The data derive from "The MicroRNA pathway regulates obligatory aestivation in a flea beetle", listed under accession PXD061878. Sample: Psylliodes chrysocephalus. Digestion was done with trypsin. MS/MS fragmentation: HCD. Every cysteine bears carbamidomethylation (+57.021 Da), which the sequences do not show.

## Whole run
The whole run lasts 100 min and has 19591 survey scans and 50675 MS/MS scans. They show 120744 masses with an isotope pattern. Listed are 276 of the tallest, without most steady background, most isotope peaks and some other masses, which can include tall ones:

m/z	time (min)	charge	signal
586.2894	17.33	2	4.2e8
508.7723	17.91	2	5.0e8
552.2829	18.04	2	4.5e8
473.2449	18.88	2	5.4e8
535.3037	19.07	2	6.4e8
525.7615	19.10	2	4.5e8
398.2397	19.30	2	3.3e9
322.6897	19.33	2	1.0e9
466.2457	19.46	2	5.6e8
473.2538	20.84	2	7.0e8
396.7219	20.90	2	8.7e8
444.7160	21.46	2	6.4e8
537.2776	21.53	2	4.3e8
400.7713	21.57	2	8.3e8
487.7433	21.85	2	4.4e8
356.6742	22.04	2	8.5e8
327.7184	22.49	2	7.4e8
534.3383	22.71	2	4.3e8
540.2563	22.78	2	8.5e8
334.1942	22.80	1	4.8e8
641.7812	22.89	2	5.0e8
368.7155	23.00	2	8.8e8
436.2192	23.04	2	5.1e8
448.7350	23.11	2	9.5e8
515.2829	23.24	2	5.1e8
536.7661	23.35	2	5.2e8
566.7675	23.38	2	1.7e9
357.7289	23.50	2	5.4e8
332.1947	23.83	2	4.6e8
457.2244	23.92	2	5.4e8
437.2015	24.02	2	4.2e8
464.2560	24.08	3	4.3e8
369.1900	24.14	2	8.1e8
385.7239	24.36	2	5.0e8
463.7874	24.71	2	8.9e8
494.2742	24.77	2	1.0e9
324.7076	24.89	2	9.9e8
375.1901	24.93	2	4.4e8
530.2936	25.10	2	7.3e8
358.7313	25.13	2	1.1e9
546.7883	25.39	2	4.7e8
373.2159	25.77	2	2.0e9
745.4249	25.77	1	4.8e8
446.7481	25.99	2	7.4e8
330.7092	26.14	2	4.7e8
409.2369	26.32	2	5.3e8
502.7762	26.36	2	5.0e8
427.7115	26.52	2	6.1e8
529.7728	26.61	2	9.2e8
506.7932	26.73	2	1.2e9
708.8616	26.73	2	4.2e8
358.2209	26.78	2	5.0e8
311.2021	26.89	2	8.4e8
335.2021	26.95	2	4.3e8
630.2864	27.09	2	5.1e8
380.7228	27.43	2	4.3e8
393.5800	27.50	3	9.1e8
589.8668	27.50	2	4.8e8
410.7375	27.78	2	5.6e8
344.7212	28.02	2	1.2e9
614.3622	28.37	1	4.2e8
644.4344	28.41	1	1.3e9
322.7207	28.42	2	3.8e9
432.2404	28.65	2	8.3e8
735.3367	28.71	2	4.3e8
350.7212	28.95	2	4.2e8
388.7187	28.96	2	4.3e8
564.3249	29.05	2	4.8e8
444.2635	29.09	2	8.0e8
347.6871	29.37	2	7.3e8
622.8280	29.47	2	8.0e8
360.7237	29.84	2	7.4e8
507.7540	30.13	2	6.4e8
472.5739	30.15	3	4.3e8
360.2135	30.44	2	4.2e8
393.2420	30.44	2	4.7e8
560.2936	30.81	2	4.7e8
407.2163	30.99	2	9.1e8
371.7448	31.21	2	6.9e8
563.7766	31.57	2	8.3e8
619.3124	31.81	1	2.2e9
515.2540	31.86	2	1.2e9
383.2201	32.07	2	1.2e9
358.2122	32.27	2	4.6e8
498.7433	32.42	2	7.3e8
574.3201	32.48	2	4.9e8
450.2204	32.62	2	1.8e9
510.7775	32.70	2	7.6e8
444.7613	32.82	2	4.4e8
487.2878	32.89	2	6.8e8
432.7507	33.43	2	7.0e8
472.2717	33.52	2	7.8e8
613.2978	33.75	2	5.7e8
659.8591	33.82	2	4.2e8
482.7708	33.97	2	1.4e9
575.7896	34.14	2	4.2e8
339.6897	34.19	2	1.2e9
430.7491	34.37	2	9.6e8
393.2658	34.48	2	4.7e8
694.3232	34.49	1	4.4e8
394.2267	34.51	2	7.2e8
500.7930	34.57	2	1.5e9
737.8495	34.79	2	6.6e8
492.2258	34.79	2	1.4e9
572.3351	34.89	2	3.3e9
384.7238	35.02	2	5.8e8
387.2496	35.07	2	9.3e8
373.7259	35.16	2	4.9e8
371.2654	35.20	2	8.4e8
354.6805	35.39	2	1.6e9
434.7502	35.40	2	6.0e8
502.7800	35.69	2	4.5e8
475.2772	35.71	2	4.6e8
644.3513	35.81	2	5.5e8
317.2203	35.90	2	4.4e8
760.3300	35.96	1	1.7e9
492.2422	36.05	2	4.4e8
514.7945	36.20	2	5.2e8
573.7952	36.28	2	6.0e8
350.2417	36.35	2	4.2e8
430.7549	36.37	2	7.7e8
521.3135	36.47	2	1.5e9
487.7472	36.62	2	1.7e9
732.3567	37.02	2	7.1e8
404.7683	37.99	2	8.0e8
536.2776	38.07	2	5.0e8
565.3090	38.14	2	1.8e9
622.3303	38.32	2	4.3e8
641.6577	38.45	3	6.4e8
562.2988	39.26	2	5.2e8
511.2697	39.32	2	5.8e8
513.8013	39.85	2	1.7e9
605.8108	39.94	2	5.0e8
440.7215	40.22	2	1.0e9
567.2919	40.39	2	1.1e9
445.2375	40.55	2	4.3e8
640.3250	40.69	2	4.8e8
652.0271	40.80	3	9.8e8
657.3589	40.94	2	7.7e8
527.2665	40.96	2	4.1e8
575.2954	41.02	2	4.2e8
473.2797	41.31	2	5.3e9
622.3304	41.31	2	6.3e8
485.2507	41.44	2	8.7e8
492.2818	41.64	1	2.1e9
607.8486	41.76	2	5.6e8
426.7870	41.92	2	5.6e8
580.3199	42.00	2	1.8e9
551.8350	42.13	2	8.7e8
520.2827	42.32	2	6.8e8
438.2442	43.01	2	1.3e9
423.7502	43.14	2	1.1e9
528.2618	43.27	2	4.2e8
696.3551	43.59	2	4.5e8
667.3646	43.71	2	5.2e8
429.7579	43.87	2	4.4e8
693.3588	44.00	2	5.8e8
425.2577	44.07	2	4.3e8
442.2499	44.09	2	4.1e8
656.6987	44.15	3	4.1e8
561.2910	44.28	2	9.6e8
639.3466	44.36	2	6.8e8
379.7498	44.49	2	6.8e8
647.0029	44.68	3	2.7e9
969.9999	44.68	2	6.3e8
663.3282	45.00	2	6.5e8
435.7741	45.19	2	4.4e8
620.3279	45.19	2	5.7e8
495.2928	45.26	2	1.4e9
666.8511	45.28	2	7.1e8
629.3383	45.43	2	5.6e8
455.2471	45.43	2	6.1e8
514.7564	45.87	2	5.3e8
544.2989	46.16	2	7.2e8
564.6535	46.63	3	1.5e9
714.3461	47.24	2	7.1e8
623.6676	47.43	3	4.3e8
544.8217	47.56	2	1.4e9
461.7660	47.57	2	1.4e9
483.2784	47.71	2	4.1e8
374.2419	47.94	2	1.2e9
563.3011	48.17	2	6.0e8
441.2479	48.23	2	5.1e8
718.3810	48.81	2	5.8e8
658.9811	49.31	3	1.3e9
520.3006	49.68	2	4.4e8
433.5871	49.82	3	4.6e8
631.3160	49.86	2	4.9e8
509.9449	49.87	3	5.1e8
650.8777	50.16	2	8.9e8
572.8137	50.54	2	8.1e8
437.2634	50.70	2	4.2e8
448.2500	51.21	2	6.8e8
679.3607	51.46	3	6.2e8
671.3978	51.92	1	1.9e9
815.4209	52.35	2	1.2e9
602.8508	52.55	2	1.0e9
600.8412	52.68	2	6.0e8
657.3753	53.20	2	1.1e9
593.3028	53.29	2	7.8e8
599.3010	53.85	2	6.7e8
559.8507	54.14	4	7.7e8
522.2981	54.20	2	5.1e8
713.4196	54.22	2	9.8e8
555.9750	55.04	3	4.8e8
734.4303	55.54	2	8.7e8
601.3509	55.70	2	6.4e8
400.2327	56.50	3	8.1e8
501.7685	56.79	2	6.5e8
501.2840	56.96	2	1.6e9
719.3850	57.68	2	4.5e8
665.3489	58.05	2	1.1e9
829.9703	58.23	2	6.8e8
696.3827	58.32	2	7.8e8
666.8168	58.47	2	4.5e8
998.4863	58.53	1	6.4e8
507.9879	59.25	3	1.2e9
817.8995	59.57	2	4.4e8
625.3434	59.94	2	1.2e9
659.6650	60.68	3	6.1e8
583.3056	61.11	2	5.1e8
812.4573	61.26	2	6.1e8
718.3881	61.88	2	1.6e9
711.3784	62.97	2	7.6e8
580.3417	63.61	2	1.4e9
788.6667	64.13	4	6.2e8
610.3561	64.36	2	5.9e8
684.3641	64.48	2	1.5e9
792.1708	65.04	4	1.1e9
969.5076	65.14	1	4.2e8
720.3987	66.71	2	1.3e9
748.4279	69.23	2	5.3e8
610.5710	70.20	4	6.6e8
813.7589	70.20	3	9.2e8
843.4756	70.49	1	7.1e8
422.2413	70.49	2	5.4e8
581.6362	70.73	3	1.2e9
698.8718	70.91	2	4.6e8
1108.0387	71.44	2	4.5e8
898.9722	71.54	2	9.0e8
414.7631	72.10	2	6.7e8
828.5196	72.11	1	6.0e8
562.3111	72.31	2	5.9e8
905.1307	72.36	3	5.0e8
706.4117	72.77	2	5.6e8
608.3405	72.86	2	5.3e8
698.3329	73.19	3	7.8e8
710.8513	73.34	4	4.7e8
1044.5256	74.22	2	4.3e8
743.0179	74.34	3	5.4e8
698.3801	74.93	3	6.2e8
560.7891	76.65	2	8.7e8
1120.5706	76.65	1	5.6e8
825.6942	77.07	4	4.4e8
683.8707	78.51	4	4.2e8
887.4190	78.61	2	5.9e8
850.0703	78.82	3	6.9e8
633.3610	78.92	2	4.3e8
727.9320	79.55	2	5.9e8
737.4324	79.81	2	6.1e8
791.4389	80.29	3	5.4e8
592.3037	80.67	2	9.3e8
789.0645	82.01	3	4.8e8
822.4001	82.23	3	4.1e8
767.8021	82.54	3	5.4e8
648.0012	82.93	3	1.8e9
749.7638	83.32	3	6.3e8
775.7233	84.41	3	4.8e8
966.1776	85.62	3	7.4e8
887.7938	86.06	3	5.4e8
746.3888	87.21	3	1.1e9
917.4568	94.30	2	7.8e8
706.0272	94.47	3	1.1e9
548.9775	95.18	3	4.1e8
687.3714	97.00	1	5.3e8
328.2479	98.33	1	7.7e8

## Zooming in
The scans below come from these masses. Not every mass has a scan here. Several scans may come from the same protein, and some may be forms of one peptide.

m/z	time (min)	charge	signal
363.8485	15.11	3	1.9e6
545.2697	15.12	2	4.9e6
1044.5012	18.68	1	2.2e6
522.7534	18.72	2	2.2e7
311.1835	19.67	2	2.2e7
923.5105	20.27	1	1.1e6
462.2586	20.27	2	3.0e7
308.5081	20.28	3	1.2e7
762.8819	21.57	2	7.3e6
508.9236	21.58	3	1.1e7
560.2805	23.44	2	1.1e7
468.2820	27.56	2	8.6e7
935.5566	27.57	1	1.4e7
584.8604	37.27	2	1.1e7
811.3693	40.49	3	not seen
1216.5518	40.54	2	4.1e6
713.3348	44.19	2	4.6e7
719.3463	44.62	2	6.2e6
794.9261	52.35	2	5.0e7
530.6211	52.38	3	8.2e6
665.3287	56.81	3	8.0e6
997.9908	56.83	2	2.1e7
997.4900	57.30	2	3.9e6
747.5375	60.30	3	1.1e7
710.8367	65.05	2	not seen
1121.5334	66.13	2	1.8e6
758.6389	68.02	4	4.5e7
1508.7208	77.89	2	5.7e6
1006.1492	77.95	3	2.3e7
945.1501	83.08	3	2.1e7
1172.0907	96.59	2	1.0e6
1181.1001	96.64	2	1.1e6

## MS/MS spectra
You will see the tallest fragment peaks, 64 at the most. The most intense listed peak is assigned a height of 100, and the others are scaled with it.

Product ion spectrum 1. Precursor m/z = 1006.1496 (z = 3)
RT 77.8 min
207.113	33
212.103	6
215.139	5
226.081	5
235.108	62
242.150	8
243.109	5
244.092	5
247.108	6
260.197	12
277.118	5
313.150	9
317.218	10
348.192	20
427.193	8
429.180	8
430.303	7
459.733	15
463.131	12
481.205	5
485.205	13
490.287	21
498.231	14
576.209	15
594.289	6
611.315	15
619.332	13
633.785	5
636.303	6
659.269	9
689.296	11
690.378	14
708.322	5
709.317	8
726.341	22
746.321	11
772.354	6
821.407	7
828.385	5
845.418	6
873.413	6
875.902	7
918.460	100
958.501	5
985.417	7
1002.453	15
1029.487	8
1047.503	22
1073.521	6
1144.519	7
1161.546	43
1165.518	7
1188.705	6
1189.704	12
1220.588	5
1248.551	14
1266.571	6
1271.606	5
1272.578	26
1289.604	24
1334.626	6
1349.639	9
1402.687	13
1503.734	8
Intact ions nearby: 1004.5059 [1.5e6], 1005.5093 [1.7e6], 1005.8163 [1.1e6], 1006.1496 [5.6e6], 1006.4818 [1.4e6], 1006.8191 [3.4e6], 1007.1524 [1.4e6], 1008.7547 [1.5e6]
Best match: SFIPNTNALDFEYTLQNEPMAETEIK at M+1
Confidence: secure
Fragment assignments: 260.197 (y2), 490.287 (y4), 619.332 (y5), 821.407 (y7), 918.460 (y8), 459.733 (y8^2), 1047.503 (y9), 1161.546 (y10), 1289.604 (y11), 1402.687 (y12), 1503.734 (y13), 1334.626 (y23^2), 235.108 (b2), 348.192 (b3), 845.418 (b8), 958.501 (b9), 1073.521 (b10), 1220.588 (b11), 1349.639 (b12), 1144.519 (y10-17), 1272.578 (y11-17), 636.303 (y11-18^2), 828.385 (b8-17), 207.113 (a2), 212.103 (int PN), 215.139 (int TL), 226.081 (int NE-18), 242.150 (int LQ), 243.109 (int QN), 244.092 (int NE), 277.118 (int FE), 313.150 (int PNT), 427.193 (int PNTN), 429.180 (int EPMA), 498.231 (int PNTNA), 611.315 (int PNTNAL), 659.269 (int PMAETE)

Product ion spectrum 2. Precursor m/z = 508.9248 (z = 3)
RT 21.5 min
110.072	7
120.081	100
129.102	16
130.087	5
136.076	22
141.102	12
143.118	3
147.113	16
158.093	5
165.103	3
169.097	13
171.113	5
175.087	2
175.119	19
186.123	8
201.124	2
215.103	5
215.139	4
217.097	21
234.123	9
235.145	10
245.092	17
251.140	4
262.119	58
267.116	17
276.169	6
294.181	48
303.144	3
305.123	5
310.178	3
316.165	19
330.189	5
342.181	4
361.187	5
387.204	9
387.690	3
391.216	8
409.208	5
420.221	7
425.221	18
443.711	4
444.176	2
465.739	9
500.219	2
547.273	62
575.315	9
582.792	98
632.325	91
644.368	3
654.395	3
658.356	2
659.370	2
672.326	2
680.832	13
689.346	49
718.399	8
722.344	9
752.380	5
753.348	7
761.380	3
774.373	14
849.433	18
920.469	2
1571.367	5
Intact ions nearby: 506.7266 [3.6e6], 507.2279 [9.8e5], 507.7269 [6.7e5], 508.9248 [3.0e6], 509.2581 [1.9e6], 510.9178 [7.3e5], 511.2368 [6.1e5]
Best match: FNVAYRPQESSAR
Confidence: secure
Fragment assignments: 175.119 (y1), 420.221 (y4), 774.373 (y7), 387.690 (y7^2), 465.739 (y8^2), 547.273 (y9^2), 582.792 (y10^2), 632.325 (y11^2), 689.346 (y12^2), 262.119 (b2), 361.187 (b3), 158.093 (y1-17), 316.165 (y3-17), 680.832 (y12-17^2), 245.092 (b2-17), 234.123 (a2), 143.118 (int VA-28), 171.113 (int VA), 120.081 (immonium F), 136.076 (immonium Y)

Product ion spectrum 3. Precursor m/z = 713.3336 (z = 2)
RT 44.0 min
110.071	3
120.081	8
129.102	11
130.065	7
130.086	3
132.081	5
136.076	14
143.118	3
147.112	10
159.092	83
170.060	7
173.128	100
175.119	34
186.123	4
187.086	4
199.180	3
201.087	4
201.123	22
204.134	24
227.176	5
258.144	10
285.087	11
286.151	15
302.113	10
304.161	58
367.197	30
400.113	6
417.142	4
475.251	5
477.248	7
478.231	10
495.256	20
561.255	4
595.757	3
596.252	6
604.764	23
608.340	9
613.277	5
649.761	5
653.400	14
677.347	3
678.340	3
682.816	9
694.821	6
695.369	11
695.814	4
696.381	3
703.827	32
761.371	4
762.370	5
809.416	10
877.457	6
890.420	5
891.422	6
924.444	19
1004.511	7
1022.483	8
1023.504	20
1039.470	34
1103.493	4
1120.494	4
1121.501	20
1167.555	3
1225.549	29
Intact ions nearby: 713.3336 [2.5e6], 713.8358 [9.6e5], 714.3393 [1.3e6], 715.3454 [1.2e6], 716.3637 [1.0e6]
Best match: SIWDDNSIQYGK
Confidence: secure
Fragment assignments: 147.112 (y1), 204.134 (y2), 367.197 (y3), 495.256 (y4), 608.340 (y5), 695.369 (y6), 809.416 (y7), 924.444 (y8), 1039.470 (y9), 1225.549 (y10), 613.277 (y10^2), 201.123 (b2), 129.102 (y1-18), 130.086 (y1-17), 186.123 (y2-18), 477.248 (y4-18), 478.231 (y4-17), 678.340 (y6-17), 604.764 (y10-17^2), 173.128 (a2), 302.113 (int WD), 417.142 (int WDD), 136.076 (immonium Y), 159.092 (immonium W)

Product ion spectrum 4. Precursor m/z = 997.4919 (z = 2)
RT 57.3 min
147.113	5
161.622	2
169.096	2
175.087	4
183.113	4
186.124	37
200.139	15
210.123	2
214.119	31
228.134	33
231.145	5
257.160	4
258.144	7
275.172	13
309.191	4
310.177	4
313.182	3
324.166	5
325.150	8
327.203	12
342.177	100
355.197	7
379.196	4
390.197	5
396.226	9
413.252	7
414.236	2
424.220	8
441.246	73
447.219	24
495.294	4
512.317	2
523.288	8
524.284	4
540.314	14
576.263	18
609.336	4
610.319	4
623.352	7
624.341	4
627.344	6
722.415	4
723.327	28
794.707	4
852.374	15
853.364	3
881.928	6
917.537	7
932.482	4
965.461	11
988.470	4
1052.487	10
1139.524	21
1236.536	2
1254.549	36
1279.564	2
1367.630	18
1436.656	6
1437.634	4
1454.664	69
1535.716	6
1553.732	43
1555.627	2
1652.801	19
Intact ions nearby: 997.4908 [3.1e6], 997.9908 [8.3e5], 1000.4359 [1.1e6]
Best match: NVQVVSLDSSLEFEGDQK
Confidence: secure
Fragment assignments: 147.113 (y1), 275.172 (y2), 390.197 (y3), 447.219 (y4), 576.263 (y5), 723.327 (y6), 852.374 (y7), 965.461 (y8), 1052.487 (y9), 1139.524 (y10), 1254.549 (y11), 1367.630 (y12), 1454.664 (y13), 1553.732 (y14), 1652.801 (y15), 214.119 (b2), 342.177 (b3), 441.246 (b4), 540.314 (b5), 627.344 (b6), 257.160 (y2-18), 258.144 (y2-17), 1236.536 (y11-18), 1436.656 (y13-18), 1437.634 (y13-17), 1535.716 (y14-18), 881.928 (y16-18^2), 324.166 (b3-18), 325.150 (b3-17), 424.220 (b4-17), 523.288 (b5-17), 609.336 (b6-18), 610.319 (b6-17), 722.415 (b7-18), 186.124 (a2), 413.252 (a4), 512.317 (a5), 200.139 (int VQ-28), 228.134 (int VQ), 327.203 (int VQV), 414.236 (int QVVS)

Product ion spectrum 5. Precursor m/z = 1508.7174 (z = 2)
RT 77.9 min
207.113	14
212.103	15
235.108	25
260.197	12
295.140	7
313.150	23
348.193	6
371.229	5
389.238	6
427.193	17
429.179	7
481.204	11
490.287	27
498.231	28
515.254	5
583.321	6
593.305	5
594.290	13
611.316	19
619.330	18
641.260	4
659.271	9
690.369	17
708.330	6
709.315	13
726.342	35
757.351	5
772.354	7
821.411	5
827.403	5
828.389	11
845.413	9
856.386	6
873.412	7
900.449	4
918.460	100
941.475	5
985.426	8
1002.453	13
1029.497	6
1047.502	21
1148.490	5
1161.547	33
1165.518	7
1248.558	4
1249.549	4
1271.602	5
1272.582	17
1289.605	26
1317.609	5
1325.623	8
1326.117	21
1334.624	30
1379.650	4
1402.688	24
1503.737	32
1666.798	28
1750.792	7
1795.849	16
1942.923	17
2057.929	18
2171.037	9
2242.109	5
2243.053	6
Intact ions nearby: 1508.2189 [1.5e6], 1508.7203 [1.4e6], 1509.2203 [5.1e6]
Best match: SFIPNTNALDFEYTLQNEPMAETEIK at M+1
Confidence: secure
Fragment assignments: 260.197 (y2), 389.238 (y3), 490.287 (y4), 619.330 (y5), 690.369 (y6), 821.411 (y7), 918.460 (y8), 1047.502 (y9), 1161.547 (y10), 1289.605 (y11), 1402.688 (y12), 1503.737 (y13), 1666.798 (y14), 1795.849 (y15), 1942.923 (y16), 2057.929 (y17), 2171.037 (y18), 1334.624 (y23^2), 235.108 (b2), 348.193 (b3), 845.413 (b8), 371.229 (y3-18), 900.449 (y8-18), 1029.497 (y9-18), 1271.602 (y11-18), 1272.582 (y11-17), 1325.623 (y23-18^2), 1326.117 (y23-17^2), 757.351 (b7-17), 827.403 (b8-18), 828.389 (b8-17), 941.475 (b9-17), 207.113 (a2), 212.103 (int PN), 295.140 (int PNT-18), 313.150 (int PNT), 427.193 (int PNTN), 429.179 (int EPMA), 498.231 (int PNTNA), 611.316 (int PNTNAL), 659.271 (int PMAETE)

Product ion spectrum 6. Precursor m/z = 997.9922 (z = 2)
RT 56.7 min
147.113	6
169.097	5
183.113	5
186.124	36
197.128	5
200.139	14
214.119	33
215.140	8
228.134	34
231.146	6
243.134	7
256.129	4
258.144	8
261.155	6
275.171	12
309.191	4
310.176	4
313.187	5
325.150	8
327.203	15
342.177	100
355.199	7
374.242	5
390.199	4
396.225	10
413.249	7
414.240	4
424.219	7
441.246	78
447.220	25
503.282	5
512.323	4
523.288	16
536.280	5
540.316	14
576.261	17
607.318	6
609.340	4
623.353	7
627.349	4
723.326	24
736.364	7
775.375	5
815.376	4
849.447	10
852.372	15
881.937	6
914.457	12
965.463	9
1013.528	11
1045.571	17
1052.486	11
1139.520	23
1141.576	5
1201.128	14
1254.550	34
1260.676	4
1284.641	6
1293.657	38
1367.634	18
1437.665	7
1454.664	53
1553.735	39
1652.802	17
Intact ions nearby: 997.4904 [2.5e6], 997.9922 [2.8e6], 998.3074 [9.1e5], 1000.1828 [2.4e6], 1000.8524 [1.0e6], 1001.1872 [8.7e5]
Best match: NVQVVSLDSSLEFEGDQK at M+1
Confidence: secure
Fragment assignments: 147.113 (y1), 275.171 (y2), 390.199 (y3), 447.220 (y4), 576.261 (y5), 723.326 (y6), 852.372 (y7), 965.463 (y8), 1052.486 (y9), 1139.520 (y10), 1254.550 (y11), 1367.634 (y12), 1454.664 (y13), 1553.735 (y14), 1652.802 (y15), 214.119 (b2), 342.177 (b3), 441.246 (b4), 540.316 (b5), 627.349 (b6), 258.144 (y2-17), 325.150 (b3-17), 424.219 (b4-17), 523.288 (b5-17), 609.340 (b6-18), 186.124 (a2), 413.249 (a4), 512.323 (a5), 200.139 (int VQ-28), 215.140 (int LE-28), 228.134 (int VQ), 243.134 (int LE), 327.203 (int VQV)

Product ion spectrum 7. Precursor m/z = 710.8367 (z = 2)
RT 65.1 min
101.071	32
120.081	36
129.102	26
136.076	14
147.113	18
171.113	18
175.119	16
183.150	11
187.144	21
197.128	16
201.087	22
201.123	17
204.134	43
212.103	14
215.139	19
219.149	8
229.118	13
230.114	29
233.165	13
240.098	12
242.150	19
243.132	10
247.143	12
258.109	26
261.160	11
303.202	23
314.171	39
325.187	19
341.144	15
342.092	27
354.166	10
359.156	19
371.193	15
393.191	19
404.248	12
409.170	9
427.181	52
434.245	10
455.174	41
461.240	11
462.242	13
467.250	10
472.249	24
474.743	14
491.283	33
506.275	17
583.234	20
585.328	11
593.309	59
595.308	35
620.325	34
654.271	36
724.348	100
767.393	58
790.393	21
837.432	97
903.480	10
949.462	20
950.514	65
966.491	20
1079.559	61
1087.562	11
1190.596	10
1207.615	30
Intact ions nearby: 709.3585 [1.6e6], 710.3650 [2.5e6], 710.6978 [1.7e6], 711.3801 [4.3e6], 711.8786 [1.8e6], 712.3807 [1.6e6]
Best match: [Gln->pyro-Glu]-QDDLQAFESTVGK
Confidence: secure
Fragment assignments: 147.113 (y1), 204.134 (y2), 303.202 (y3), 404.248 (y4), 491.283 (y5), 620.325 (y6), 767.393 (y7), 966.491 (y9), 1079.559 (y10), 342.092 (b3), 455.174 (b4), 583.234 (b5), 654.271 (b6), 129.102 (y1-18), 949.462 (y9-17), 474.743 (y9-18^2), 427.181 (a4), 101.071 (immonium Q), 120.081 (immonium F)
Looks chimeric with: LTQELLMSLSMR, charge 2, m/z 711.38; its peaks: 175.119 (y1), 215.139 (b2), 393.191 (y3), 506.275 (y4), 593.309 (y5), 724.348 (y6), 837.432 (y7), 950.514 (y8), 1207.615 (y10)

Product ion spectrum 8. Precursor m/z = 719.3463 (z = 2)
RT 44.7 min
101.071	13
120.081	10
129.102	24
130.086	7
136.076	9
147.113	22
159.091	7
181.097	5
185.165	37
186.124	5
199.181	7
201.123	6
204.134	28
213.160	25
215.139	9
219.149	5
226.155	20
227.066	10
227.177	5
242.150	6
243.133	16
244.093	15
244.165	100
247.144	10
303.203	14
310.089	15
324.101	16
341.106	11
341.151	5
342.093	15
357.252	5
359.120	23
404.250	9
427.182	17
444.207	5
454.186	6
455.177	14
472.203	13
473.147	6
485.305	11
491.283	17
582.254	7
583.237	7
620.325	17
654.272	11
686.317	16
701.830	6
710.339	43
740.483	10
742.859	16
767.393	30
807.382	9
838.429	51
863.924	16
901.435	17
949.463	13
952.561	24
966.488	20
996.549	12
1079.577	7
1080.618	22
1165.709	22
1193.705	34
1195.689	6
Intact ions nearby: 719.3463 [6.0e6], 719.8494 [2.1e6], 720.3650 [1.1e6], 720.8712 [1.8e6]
Compared with scan 7, this peptide measures about 17.02 Da heavier. Shared peaks include scan 7's y2, y3, y4, y5, y6, y7, y9 and y10. Moved by the same mass: that scan's b3 to 359.120, b4 to 472.203.
Best match: QDDLQAFESTVGK
Confidence: secure
Fragment assignments: 147.113 (y1), 204.134 (y2), 303.203 (y3), 404.250 (y4), 491.283 (y5), 620.325 (y6), 767.393 (y7), 838.429 (y8), 966.488 (y9), 1079.577 (y10), 244.093 (b2), 359.120 (b3), 472.203 (b4), 129.102 (y1-18), 130.086 (y1-17), 186.124 (y2-18), 949.463 (y9-17), 227.066 (b2-17), 341.106 (b3-18), 342.093 (b3-17), 455.177 (b4-17), 582.254 (b5-18), 583.237 (b5-17), 654.272 (b6-17), 101.071 (a1), 444.207 (a4), 710.339 (prec-18^2), 201.123 (int TV), 242.150 (int LQ), 120.081 (immonium F)

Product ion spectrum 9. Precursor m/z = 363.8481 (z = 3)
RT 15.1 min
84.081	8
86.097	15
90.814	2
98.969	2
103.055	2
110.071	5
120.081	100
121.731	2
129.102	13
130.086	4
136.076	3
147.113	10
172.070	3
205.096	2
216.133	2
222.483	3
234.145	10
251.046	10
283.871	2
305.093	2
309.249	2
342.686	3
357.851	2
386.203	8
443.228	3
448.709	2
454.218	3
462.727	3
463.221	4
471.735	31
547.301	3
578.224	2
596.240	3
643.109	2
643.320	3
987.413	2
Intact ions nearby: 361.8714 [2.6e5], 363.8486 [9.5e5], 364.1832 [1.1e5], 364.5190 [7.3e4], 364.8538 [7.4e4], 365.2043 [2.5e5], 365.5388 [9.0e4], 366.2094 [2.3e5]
Best match: FGNSHEALSK
Confidence: secure
Fragment assignments: 147.113 (y1), 234.145 (y2), 342.686 (y6^2), 386.203 (y7^2), 443.228 (y8^2), 471.735 (y9^2), 205.096 (b2), 129.102 (y1-18), 130.086 (y1-17), 216.133 (y2-18), 462.727 (y9-18^2), 463.221 (y9-17^2), 172.070 (int GN), 84.081 (immonium K-17), 86.097 (immonium L/I), 110.071 (immonium H), 120.081 (immonium F)

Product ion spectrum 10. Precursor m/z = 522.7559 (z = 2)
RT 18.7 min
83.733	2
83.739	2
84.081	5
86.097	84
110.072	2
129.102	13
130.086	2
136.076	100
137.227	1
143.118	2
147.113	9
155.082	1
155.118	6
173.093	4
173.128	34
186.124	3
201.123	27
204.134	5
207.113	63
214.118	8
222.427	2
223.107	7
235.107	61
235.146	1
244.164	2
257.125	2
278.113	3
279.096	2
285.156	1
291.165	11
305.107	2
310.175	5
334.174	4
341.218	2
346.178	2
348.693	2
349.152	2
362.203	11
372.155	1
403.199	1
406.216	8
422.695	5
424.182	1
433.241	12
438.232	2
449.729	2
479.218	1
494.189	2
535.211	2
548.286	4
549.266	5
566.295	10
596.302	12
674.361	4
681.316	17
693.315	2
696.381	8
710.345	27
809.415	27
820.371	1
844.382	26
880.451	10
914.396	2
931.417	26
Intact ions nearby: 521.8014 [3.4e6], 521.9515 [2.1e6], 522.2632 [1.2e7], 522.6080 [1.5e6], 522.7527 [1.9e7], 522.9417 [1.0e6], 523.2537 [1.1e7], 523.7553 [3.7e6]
Best match: LSYDQQYK
Confidence: secure
Fragment assignments: 147.113 (y1), 310.175 (y2), 438.232 (y3), 566.295 (y4), 681.316 (y5), 844.382 (y6), 422.695 (y6^2), 931.417 (y7), 201.123 (b2), 479.218 (b4), 129.102 (y1-18), 130.086 (y1-17), 549.266 (y4-17), 914.396 (y7-17), 346.178 (b3-18), 173.128 (a2), 257.125 (int QQ), 279.096 (int YD), 494.189 (int SYDQ), 535.211 (int YDQQ), 84.081 (immonium K-17), 86.097 (immonium L/I), 136.076 (immonium Y)
Looks chimeric with: YAVNYAASGK, charge 2, m/z 522.26; its peaks: 204.134 (y2), 235.107 (b2), 291.165 (y3), 334.174 (b3), 362.203 (y4), 433.241 (y5), 596.302 (y6), 710.345 (y7), 809.415 (y8), 880.451 (y9)

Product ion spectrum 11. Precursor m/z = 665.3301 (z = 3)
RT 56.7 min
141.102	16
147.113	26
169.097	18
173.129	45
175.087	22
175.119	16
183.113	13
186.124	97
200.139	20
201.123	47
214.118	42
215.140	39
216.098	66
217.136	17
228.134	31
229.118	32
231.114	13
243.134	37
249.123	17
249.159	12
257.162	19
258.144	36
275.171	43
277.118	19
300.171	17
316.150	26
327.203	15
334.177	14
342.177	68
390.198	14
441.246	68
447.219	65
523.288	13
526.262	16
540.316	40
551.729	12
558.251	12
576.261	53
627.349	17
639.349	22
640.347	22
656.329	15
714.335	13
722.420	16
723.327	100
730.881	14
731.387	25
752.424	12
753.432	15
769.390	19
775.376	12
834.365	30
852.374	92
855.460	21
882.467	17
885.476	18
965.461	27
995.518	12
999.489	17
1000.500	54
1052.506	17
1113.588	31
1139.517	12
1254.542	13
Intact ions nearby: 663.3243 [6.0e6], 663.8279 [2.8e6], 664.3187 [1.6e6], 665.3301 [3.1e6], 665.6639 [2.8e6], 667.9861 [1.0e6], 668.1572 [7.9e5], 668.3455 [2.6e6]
The same neutral mass as scan 4, at another charge. Shared peaks include that scan's y3, y4, y5, y6, y7, y8, y10 and y11.
Best match: NVQVVSLDSSLEFEGDQK
Confidence: secure
Fragment assignments: 147.113 (y1), 275.171 (y2), 390.198 (y3), 447.219 (y4), 576.261 (y5), 723.327 (y6), 852.374 (y7), 965.461 (y8), 1139.517 (y10), 1254.542 (y11), 214.118 (b2), 342.177 (b3), 441.246 (b4), 540.316 (b5), 627.349 (b6), 855.460 (b8), 257.162 (y2-18), 258.144 (y2-17), 558.251 (y5-18), 834.365 (y7-18), 523.288 (b5-17), 722.420 (b7-18), 186.124 (a2), 173.129 (int SL-28), 183.113 (int SL-18), 200.139 (int VQ-28), 201.123 (int SL), 215.140 (int LE-28), 228.134 (int VQ), 229.118 (int LD), 243.134 (int LE), 249.123 (int EF-28), 277.118 (int EF), 316.150 (int SLD), 327.203 (int VQV)

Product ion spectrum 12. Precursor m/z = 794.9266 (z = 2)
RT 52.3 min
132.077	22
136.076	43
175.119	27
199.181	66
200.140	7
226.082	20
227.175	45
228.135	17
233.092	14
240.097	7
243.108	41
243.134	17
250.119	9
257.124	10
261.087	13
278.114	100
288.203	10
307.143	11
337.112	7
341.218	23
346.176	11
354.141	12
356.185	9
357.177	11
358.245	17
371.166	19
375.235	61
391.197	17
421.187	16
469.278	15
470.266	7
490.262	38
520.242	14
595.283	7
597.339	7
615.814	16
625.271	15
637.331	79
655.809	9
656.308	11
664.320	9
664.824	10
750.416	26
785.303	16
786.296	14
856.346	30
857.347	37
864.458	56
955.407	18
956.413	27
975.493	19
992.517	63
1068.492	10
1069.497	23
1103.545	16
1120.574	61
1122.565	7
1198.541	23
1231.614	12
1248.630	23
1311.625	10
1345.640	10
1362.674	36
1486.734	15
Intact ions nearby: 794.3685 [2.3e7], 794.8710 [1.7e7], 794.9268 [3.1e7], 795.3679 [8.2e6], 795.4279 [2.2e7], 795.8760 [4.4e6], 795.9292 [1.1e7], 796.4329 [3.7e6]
Best match: ILNQQQNIFDSLR
Confidence: secure
Fragment assignments: 175.119 (y1), 288.203 (y2), 375.235 (y3), 490.262 (y4), 637.331 (y5), 750.416 (y6), 864.458 (y7), 992.517 (y8), 1120.574 (y9), 1248.630 (y10), 1362.674 (y11), 227.175 (b2), 341.218 (b3), 469.278 (b4), 597.339 (b5), 975.493 (y8-17), 1103.545 (y9-17), 1231.614 (y10-17), 615.814 (y10-18^2), 1345.640 (y11-17), 199.181 (a2), 200.140 (int LN-28), 228.135 (int LN), 243.108 (int NQ), 257.124 (int QQ), 371.166 (int NQQ)

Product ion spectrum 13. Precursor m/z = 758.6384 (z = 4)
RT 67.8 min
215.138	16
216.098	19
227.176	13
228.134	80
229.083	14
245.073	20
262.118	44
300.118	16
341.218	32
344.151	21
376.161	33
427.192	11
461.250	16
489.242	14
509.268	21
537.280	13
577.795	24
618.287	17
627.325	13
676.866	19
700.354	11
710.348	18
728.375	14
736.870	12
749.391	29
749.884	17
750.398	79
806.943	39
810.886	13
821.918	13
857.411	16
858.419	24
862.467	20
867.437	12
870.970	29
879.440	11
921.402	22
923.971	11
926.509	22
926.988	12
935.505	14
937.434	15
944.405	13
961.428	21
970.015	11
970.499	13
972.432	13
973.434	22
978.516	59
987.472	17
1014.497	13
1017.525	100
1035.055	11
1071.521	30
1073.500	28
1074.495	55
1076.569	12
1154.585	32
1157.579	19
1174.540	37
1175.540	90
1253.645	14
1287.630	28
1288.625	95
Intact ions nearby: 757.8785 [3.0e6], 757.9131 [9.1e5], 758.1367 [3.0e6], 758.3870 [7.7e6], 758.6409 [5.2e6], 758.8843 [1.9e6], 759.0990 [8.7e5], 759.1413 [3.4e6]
Best match: FNNIEVDEISQQIFVVHPVFHAYQR at M+2
Confidence: secure
Fragment assignments: 537.280 (y4), 1017.525 (y8), 509.268 (y8^2), 1154.585 (y9), 577.795 (y9^2), 1253.645 (y10), 627.325 (y10^2), 676.866 (y11^2), 750.398 (y12^2), 806.943 (y13^2), 870.970 (y14^2), 978.516 (y16^2), 1035.055 (y17^2), 262.118 (b2), 376.161 (b3), 489.242 (b4), 618.287 (b5), 961.428 (b8), 862.467 (y14-17^2), 944.405 (b8-17), 461.250 (a4), 216.098 (int SQ), 228.134 (int NI)

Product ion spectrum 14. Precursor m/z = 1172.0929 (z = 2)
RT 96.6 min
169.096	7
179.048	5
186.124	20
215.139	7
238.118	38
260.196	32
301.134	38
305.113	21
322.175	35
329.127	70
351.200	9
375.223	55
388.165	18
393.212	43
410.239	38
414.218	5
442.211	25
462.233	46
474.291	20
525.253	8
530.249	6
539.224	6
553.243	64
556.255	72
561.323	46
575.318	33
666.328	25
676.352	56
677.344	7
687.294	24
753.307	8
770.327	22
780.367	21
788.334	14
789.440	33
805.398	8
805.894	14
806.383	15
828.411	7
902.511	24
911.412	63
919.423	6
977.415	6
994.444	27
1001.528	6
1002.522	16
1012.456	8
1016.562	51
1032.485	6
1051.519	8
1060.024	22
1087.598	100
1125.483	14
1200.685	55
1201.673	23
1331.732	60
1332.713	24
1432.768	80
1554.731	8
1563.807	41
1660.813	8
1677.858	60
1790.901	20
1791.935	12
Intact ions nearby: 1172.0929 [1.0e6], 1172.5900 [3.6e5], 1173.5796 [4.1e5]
Best match: [Gln->pyro-Glu]-QLPACLNMTMIANLLDSVDLK
Confidence: secure
Fragment assignments: 260.196 (y2), 375.223 (y3), 474.291 (y4), 561.323 (y5), 676.352 (y6), 789.440 (y7), 902.511 (y8), 1016.562 (y9), 1087.598 (y10), 1200.685 (y11), 1331.732 (y12), 1432.768 (y13), 1563.807 (y14), 1677.858 (y15), 1060.024 (y19^2), 322.175 (b3), 393.212 (b4), 553.243 (b5), 666.328 (b6), 780.367 (b7), 911.412 (b8), 1012.456 (b9), 1554.731 (b14), 1660.813 (y15-17), 1051.519 (y19-17^2), 994.444 (b9-18), 1125.483 (b10-18), 169.096 (int PA), 329.127 (int PAC), 388.165 (int CLN), 442.211 (int LPAC), 556.255 (int PACLN), 687.294 (int PACLNM)

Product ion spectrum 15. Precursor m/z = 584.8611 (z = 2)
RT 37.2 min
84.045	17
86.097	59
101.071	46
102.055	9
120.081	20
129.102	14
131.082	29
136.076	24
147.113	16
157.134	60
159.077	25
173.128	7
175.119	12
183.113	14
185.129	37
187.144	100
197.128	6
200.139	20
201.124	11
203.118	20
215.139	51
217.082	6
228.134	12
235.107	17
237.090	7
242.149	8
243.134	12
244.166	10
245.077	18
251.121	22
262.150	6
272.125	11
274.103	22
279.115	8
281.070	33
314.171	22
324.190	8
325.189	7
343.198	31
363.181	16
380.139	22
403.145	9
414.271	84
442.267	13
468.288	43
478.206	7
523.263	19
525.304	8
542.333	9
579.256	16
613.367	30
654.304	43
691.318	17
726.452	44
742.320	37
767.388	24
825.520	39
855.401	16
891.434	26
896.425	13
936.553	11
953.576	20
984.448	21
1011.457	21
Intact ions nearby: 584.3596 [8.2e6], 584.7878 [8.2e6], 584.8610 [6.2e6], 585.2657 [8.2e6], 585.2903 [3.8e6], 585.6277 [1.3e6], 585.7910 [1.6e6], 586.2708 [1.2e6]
Best match: TLQVLAQPGLK at M+1
Confidence: secure
Fragment assignments: 147.113 (y1), 414.271 (y4), 542.333 (y5), 613.367 (y6), 726.452 (y7), 825.520 (y8), 953.576 (y9), 215.139 (b2), 343.198 (b3), 442.267 (b4), 129.102 (y1-18), 525.304 (y5-17), 936.553 (y9-17), 197.128 (b2-18), 325.189 (b3-18), 187.144 (a2), 84.045 (immonium Q-17), 86.097 (immonium L/I), 101.071 (immonium Q)

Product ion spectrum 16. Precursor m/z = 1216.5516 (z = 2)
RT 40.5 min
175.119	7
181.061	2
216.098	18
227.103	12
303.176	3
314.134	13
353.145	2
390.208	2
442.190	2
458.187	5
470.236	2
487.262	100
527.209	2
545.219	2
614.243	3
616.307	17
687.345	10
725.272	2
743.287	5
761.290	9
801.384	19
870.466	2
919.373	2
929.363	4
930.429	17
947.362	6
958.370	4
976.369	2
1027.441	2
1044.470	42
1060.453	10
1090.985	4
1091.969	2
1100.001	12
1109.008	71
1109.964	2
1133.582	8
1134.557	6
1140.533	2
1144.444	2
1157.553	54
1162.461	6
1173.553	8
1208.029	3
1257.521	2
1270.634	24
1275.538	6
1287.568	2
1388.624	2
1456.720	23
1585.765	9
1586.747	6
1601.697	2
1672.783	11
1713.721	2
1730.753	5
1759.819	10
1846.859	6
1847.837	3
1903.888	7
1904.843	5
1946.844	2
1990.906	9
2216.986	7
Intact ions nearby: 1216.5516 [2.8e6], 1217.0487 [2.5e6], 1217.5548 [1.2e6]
Best match: SQPESGSSSEWILNENAEPSQR
Confidence: secure
Fragment assignments: 175.119 (y1), 303.176 (y2), 390.208 (y3), 487.262 (y4), 616.307 (y5), 687.345 (y6), 801.384 (y7), 930.429 (y8), 1044.470 (y9), 1157.553 (y10), 1270.634 (y11), 1456.720 (y12), 1585.765 (y13), 1672.783 (y14), 1759.819 (y15), 1846.859 (y16), 1903.888 (y17), 1990.906 (y18), 2216.986 (y20), 1109.008 (y20^2), 216.098 (b2), 442.190 (b4), 976.369 (b10), 1162.461 (b11), 1275.538 (b12), 1388.624 (b13), 470.236 (y4-17), 1027.441 (y9-17), 1140.533 (y10-17), 1100.001 (y20-18^2), 743.287 (b8-17), 958.370 (b10-18), 1144.444 (b11-18), 1257.521 (b12-18), 1208.029 (prec-17^2), 227.103 (int PE), 314.134 (int PES), 458.187 (int PESGS), 545.219 (int PESGSS)

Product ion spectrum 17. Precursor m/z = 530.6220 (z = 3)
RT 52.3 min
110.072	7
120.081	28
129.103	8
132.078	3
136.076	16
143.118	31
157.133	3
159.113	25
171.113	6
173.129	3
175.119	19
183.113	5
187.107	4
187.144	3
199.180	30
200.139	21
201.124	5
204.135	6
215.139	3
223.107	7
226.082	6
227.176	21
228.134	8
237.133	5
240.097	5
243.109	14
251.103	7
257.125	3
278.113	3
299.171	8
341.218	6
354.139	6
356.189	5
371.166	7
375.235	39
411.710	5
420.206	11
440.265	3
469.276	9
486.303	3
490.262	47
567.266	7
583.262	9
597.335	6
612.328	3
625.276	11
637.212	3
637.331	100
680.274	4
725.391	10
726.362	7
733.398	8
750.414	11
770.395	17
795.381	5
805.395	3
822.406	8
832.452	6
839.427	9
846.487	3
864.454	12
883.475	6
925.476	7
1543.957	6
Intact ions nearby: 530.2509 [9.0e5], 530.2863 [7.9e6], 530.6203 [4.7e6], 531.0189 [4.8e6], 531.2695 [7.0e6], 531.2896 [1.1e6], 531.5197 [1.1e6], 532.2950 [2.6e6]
Best match: ILNQQQNIFDSLR at M+1
Confidence: secure
Fragment assignments: 175.119 (y1), 375.235 (y3), 490.262 (y4), 637.331 (y5), 750.414 (y6), 864.454 (y7), 227.176 (b2), 341.218 (b3), 469.276 (b4), 597.335 (b5), 725.391 (b6), 822.406 (b7-17), 199.180 (a2), 173.129 (int SL-28), 183.113 (int SL-18), 200.139 (int LN-28), 201.124 (int SL), 228.134 (int LN), 243.109 (int NQ), 257.125 (int QQ), 371.166 (int NQQ), 120.081 (immonium F)

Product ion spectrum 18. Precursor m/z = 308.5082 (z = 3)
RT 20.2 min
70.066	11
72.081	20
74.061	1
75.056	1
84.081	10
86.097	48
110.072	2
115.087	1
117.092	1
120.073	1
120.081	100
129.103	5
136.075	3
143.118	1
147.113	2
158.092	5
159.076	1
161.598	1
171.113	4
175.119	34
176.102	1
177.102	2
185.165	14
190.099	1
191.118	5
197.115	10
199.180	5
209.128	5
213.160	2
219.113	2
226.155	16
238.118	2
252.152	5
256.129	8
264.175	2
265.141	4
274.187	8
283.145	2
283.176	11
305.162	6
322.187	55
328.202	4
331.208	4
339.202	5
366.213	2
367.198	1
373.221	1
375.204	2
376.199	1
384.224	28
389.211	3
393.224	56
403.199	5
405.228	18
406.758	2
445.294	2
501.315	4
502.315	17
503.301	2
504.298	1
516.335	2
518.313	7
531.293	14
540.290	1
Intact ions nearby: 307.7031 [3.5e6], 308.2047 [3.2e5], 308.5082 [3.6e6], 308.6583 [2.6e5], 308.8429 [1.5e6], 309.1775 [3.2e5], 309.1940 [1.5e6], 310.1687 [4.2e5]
Best match: KPTGFAFR
Confidence: secure
Fragment assignments: 175.119 (y1), 322.187 (y2), 161.598 (y2^2), 393.224 (y3), 197.115 (y3^2), 540.290 (y4), 226.155 (b2), 384.224 (b4), 531.293 (b5), 375.204 (b7^2), 158.092 (y1-17), 305.162 (y2-17), 376.199 (y3-17), 209.128 (b2-17), 366.213 (b4-18), 367.198 (b4-17), 503.301 (a5), 159.076 (int TG), 191.118 (int FA-28), 219.113 (int FA), 238.118 (int PTG-18), 256.129 (int PTG), 403.199 (int PTGF), 70.066 (immonium P), 74.061 (immonium T), 84.081 (immonium K-17), 120.081 (immonium F)

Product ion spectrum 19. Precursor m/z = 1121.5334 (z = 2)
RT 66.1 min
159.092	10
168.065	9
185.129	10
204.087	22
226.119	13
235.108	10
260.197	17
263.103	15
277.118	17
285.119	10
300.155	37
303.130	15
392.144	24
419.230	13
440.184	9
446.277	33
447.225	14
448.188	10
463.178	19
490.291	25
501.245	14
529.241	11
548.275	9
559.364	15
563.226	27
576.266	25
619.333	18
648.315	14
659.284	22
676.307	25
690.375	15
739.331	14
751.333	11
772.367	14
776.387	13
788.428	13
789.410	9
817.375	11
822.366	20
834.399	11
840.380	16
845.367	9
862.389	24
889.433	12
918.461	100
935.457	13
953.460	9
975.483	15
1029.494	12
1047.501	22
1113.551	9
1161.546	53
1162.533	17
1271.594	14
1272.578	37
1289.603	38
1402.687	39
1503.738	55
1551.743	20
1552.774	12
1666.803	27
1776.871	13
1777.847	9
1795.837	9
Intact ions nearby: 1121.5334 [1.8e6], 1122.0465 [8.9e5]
Best match: ALDFEYTLQNEPMAETEIK
Confidence: secure
Fragment assignments: 260.197 (y2), 490.291 (y4), 619.333 (y5), 690.375 (y6), 918.461 (y8), 1047.501 (y9), 1161.546 (y10), 1289.603 (y11), 1402.687 (y12), 1503.738 (y13), 1666.803 (y14), 1795.837 (y15), 185.129 (b2), 300.155 (b3), 447.225 (b4), 576.266 (b5), 739.331 (b6), 840.380 (b7), 953.460 (b8), 1029.494 (y9-18), 1271.594 (y11-18), 1272.578 (y11-17), 1777.847 (y15-18), 822.366 (b7-18), 935.457 (b8-18), 419.230 (a4), 548.275 (a5), 235.108 (int DF-28), 263.103 (int DF), 277.118 (int FE), 392.144 (int DFE), 440.184 (int FEY)

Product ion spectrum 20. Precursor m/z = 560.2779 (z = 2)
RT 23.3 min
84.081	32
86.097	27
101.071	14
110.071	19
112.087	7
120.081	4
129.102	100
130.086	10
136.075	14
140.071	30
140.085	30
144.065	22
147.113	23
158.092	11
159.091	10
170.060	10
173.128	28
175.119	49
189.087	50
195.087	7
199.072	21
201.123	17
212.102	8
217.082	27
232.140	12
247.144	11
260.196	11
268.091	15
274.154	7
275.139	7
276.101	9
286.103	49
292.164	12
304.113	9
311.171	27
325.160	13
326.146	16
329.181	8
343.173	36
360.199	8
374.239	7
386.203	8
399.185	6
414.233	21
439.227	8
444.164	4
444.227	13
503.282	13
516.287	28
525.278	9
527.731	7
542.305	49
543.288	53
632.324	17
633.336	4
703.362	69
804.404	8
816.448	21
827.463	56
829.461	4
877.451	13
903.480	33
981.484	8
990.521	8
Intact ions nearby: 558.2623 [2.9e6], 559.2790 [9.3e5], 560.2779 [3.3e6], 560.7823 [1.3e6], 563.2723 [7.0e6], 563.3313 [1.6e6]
Best match: DTSLAENEIK
Confidence: secure
Fragment assignments: 147.113 (y1), 260.196 (y2), 503.282 (y4), 632.324 (y5), 703.362 (y6), 816.448 (y7), 903.480 (y8), 217.082 (b2), 304.113 (b3), 129.102 (y1-18), 130.086 (y1-17), 199.072 (b2-18), 286.103 (b3-18), 399.185 (b4-18), 189.087 (a2), 84.081 (immonium K-17), 86.097 (immonium L/I)

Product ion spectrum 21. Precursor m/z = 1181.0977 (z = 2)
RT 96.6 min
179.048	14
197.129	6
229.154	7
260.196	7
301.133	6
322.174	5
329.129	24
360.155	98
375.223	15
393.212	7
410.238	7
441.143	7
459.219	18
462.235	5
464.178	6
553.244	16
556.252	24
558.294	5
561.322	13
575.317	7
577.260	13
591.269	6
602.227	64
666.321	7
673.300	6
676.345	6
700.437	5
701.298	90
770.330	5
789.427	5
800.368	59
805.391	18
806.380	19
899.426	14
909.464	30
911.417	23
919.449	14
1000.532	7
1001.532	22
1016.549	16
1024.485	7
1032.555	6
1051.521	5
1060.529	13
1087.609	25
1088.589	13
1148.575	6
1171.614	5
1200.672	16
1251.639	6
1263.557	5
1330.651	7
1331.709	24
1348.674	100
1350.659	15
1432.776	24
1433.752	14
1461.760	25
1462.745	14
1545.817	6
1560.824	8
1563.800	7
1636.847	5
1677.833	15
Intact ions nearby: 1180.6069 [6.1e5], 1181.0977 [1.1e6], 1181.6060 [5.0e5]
Best match: Q[Deamidated]LPACLNMTMIANLLDSVDLK
Confidence: uncertain
Alternatives: QLPACLN[Deamidated]MTMIANLLDSVDLK - outside chance; QLPACLNMTMIANLLDSVDLK at M+1 - outside chance
The 1 Da shift has two readings: isotope or deamidation.
Fragment assignments (first sequence): 260.196 (y2), 375.223 (y3), 561.322 (y5), 676.345 (y6), 789.427 (y7), 1016.549 (y9), 1087.609 (y10), 1200.672 (y11), 1331.709 (y12), 1432.776 (y13), 1563.800 (y14), 1677.833 (y15), 1545.817 (y14-18), 1051.521 (y19-17^2), 322.174 (b3-18), 393.212 (b4-18), 553.244 (b5-18), 666.321 (b6-18), 911.417 (b8-18), 556.252 (int PACLN)

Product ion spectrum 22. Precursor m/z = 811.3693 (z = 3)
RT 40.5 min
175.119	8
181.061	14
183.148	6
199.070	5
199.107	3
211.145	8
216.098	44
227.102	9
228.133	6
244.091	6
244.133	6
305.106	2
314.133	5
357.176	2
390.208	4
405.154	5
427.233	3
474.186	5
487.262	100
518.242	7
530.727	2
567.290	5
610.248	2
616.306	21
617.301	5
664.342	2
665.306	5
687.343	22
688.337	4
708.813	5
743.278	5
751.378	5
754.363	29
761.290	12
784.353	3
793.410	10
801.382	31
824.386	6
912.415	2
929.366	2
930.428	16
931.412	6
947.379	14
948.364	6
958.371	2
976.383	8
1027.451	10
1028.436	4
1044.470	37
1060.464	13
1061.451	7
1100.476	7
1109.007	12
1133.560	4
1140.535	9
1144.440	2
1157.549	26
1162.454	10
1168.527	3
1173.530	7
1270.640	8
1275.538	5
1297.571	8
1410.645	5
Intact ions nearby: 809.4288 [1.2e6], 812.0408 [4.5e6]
Same neutral mass as scan 16, at another charge and at about the same time. The peaks in common include that scan's y5, y6, y7, y8, y9, y10, y11 and y20^2.
Best match: SQPESGSSSEWILNENAEPSQR
Confidence: secure
Fragment assignments: 175.119 (y1), 390.208 (y3), 487.262 (y4), 244.133 (y4^2), 616.306 (y5), 687.343 (y6), 801.382 (y7), 930.428 (y8), 1044.470 (y9), 1157.549 (y10), 1270.640 (y11), 1060.464 (y19^2), 1109.007 (y20^2), 216.098 (b2), 976.383 (b10), 1162.454 (b11), 1275.538 (b12), 784.353 (y7-17), 912.415 (y8-18), 1027.451 (y9-17), 1140.535 (y10-17), 1100.476 (y20-17^2), 199.070 (b2-17), 743.278 (b8-17), 958.371 (b10-18), 1144.440 (b11-18), 199.107 (int PE-28), 227.102 (int PE), 228.133 (int LN), 244.091 (int NE), 314.133 (int PES), 357.176 (int LNE)

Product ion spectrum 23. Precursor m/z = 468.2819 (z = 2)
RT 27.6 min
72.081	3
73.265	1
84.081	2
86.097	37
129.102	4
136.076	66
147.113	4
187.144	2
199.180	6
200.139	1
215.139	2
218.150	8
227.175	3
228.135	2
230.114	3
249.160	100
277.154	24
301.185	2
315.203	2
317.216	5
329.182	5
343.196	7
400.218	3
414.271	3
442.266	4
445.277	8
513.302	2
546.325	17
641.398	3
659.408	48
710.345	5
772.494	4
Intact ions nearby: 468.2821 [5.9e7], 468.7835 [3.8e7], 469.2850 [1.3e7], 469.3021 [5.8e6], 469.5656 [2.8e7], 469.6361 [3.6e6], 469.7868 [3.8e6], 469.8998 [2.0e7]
Best match: YILTGAVAK
Confidence: secure
Fragment assignments: 147.113 (y1), 218.150 (y2), 317.216 (y3), 445.277 (y5), 546.325 (y6), 659.408 (y7), 772.494 (y8), 277.154 (b2), 129.102 (y1-18), 200.139 (y2-18), 641.398 (y7-18), 249.160 (a2), 187.144 (int LT-28), 199.180 (int IL-28), 215.139 (int LT), 227.175 (int IL), 228.135 (int GAV), 230.114 (int TGA), 329.182 (int TGAV), 343.196 (int LTGA), 72.081 (immonium V), 84.081 (immonium K-17), 86.097 (immonium L/I), 136.076 (immonium Y)

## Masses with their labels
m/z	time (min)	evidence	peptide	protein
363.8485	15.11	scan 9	FGNSHEALSK	Vitellogenin (A0A9P0GB72)
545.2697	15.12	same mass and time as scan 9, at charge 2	FGNSHEALSK	Vitellogenin (A0A9P0GB72)
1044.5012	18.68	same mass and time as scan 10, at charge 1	LSYDQQYK	Vitellogenin (A0A9P0GB72)
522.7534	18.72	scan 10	LSYDQQYK	Vitellogenin (A0A9P0GB72)
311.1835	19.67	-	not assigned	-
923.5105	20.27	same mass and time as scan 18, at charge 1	KPTGFAFR	Vitellogenin (A0A9P0GB72)
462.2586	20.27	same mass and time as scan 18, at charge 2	KPTGFAFR	Vitellogenin (A0A9P0GB72)
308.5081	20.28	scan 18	KPTGFAFR	Vitellogenin (A0A9P0GB72)
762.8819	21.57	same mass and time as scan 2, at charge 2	FNVAYRPQESSAR	Vitellogenin (A0A9P0GB72)
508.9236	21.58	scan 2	FNVAYRPQESSAR	Vitellogenin (A0A9P0GB72)
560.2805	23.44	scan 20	DTSLAENEIK	Vitellogenin (A0A9P0GB72)
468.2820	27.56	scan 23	YILTGAVAK	Vitellogenin (A0A9P0GB72)
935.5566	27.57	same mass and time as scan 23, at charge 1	YILTGAVAK	Vitellogenin (A0A9P0GB72)
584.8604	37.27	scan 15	TLQVLAQPGLK at M+1	Vitellogenin (A0A9P0GB72)
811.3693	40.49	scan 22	SQPESGSSSEWILNENAEPSQR	Vitellogenin (A0A9P0GB72)
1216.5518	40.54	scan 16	SQPESGSSSEWILNENAEPSQR	Vitellogenin (A0A9P0GB72)
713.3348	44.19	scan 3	SIWDDNSIQYGK	Vitellogenin (A0A9P0GB72)
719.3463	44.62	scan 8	QDDLQAFESTVGK	Vitellogenin (A0A9P0GB72)
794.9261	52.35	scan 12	ILNQQQNIFDSLR	Vitellogenin (A0A9P0GB72)
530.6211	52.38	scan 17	ILNQQQNIFDSLR at M+1	Vitellogenin (A0A9P0GB72)
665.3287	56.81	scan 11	NVQVVSLDSSLEFEGDQK	Vitellogenin (A0A9P0GB72)
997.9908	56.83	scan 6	NVQVVSLDSSLEFEGDQK at M+1	Vitellogenin (A0A9P0GB72)
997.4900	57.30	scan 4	NVQVVSLDSSLEFEGDQK	Vitellogenin (A0A9P0GB72)
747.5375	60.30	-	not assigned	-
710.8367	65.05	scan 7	[Gln->pyro-Glu]-QDDLQAFESTVGK	Vitellogenin (A0A9P0GB72)
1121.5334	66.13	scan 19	ALDFEYTLQNEPMAETEIK	Vitellogenin (A0A9P0GB72)
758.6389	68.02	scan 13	FNNIEVDEISQQIFVVHPVFHAYQR at M+2	Vitellogenin (A0A9P0GB72)
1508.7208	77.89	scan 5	SFIPNTNALDFEYTLQNEPMAETEIK at M+1	Vitellogenin (A0A9P0GB72)
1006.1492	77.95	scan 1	SFIPNTNALDFEYTLQNEPMAETEIK at M+1	Vitellogenin (A0A9P0GB72)
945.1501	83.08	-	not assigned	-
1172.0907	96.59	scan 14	[Gln->pyro-Glu]-QLPACLNMTMIANLLDSVDLK	Vitellogenin (A0A9P0GB72)
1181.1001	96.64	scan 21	Q[Deamidated]LPACLNMTMIANLLDSVDLK (uncertain)	Vitellogenin (A0A9P0GB72)

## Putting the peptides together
- Scans 1, 2, 3, 4, 5, 6, 7, 8, 9, 10, 11, 12, 13, 14, 15, 16, 17, 18, 19, 20, 21, 22 and 23: 16 peptides of Vitellogenin (PSYICH_LOCUS4678, A0A9P0GB72). These scans cover residues 1078-1098, 1116-1153, 1159-1188, 1202-1219, 1222-1230, 1262-1287, 1290-1299, 1335-1355, 1375-1385, 1390-1399 and 1424-1448 of its 1793 residues.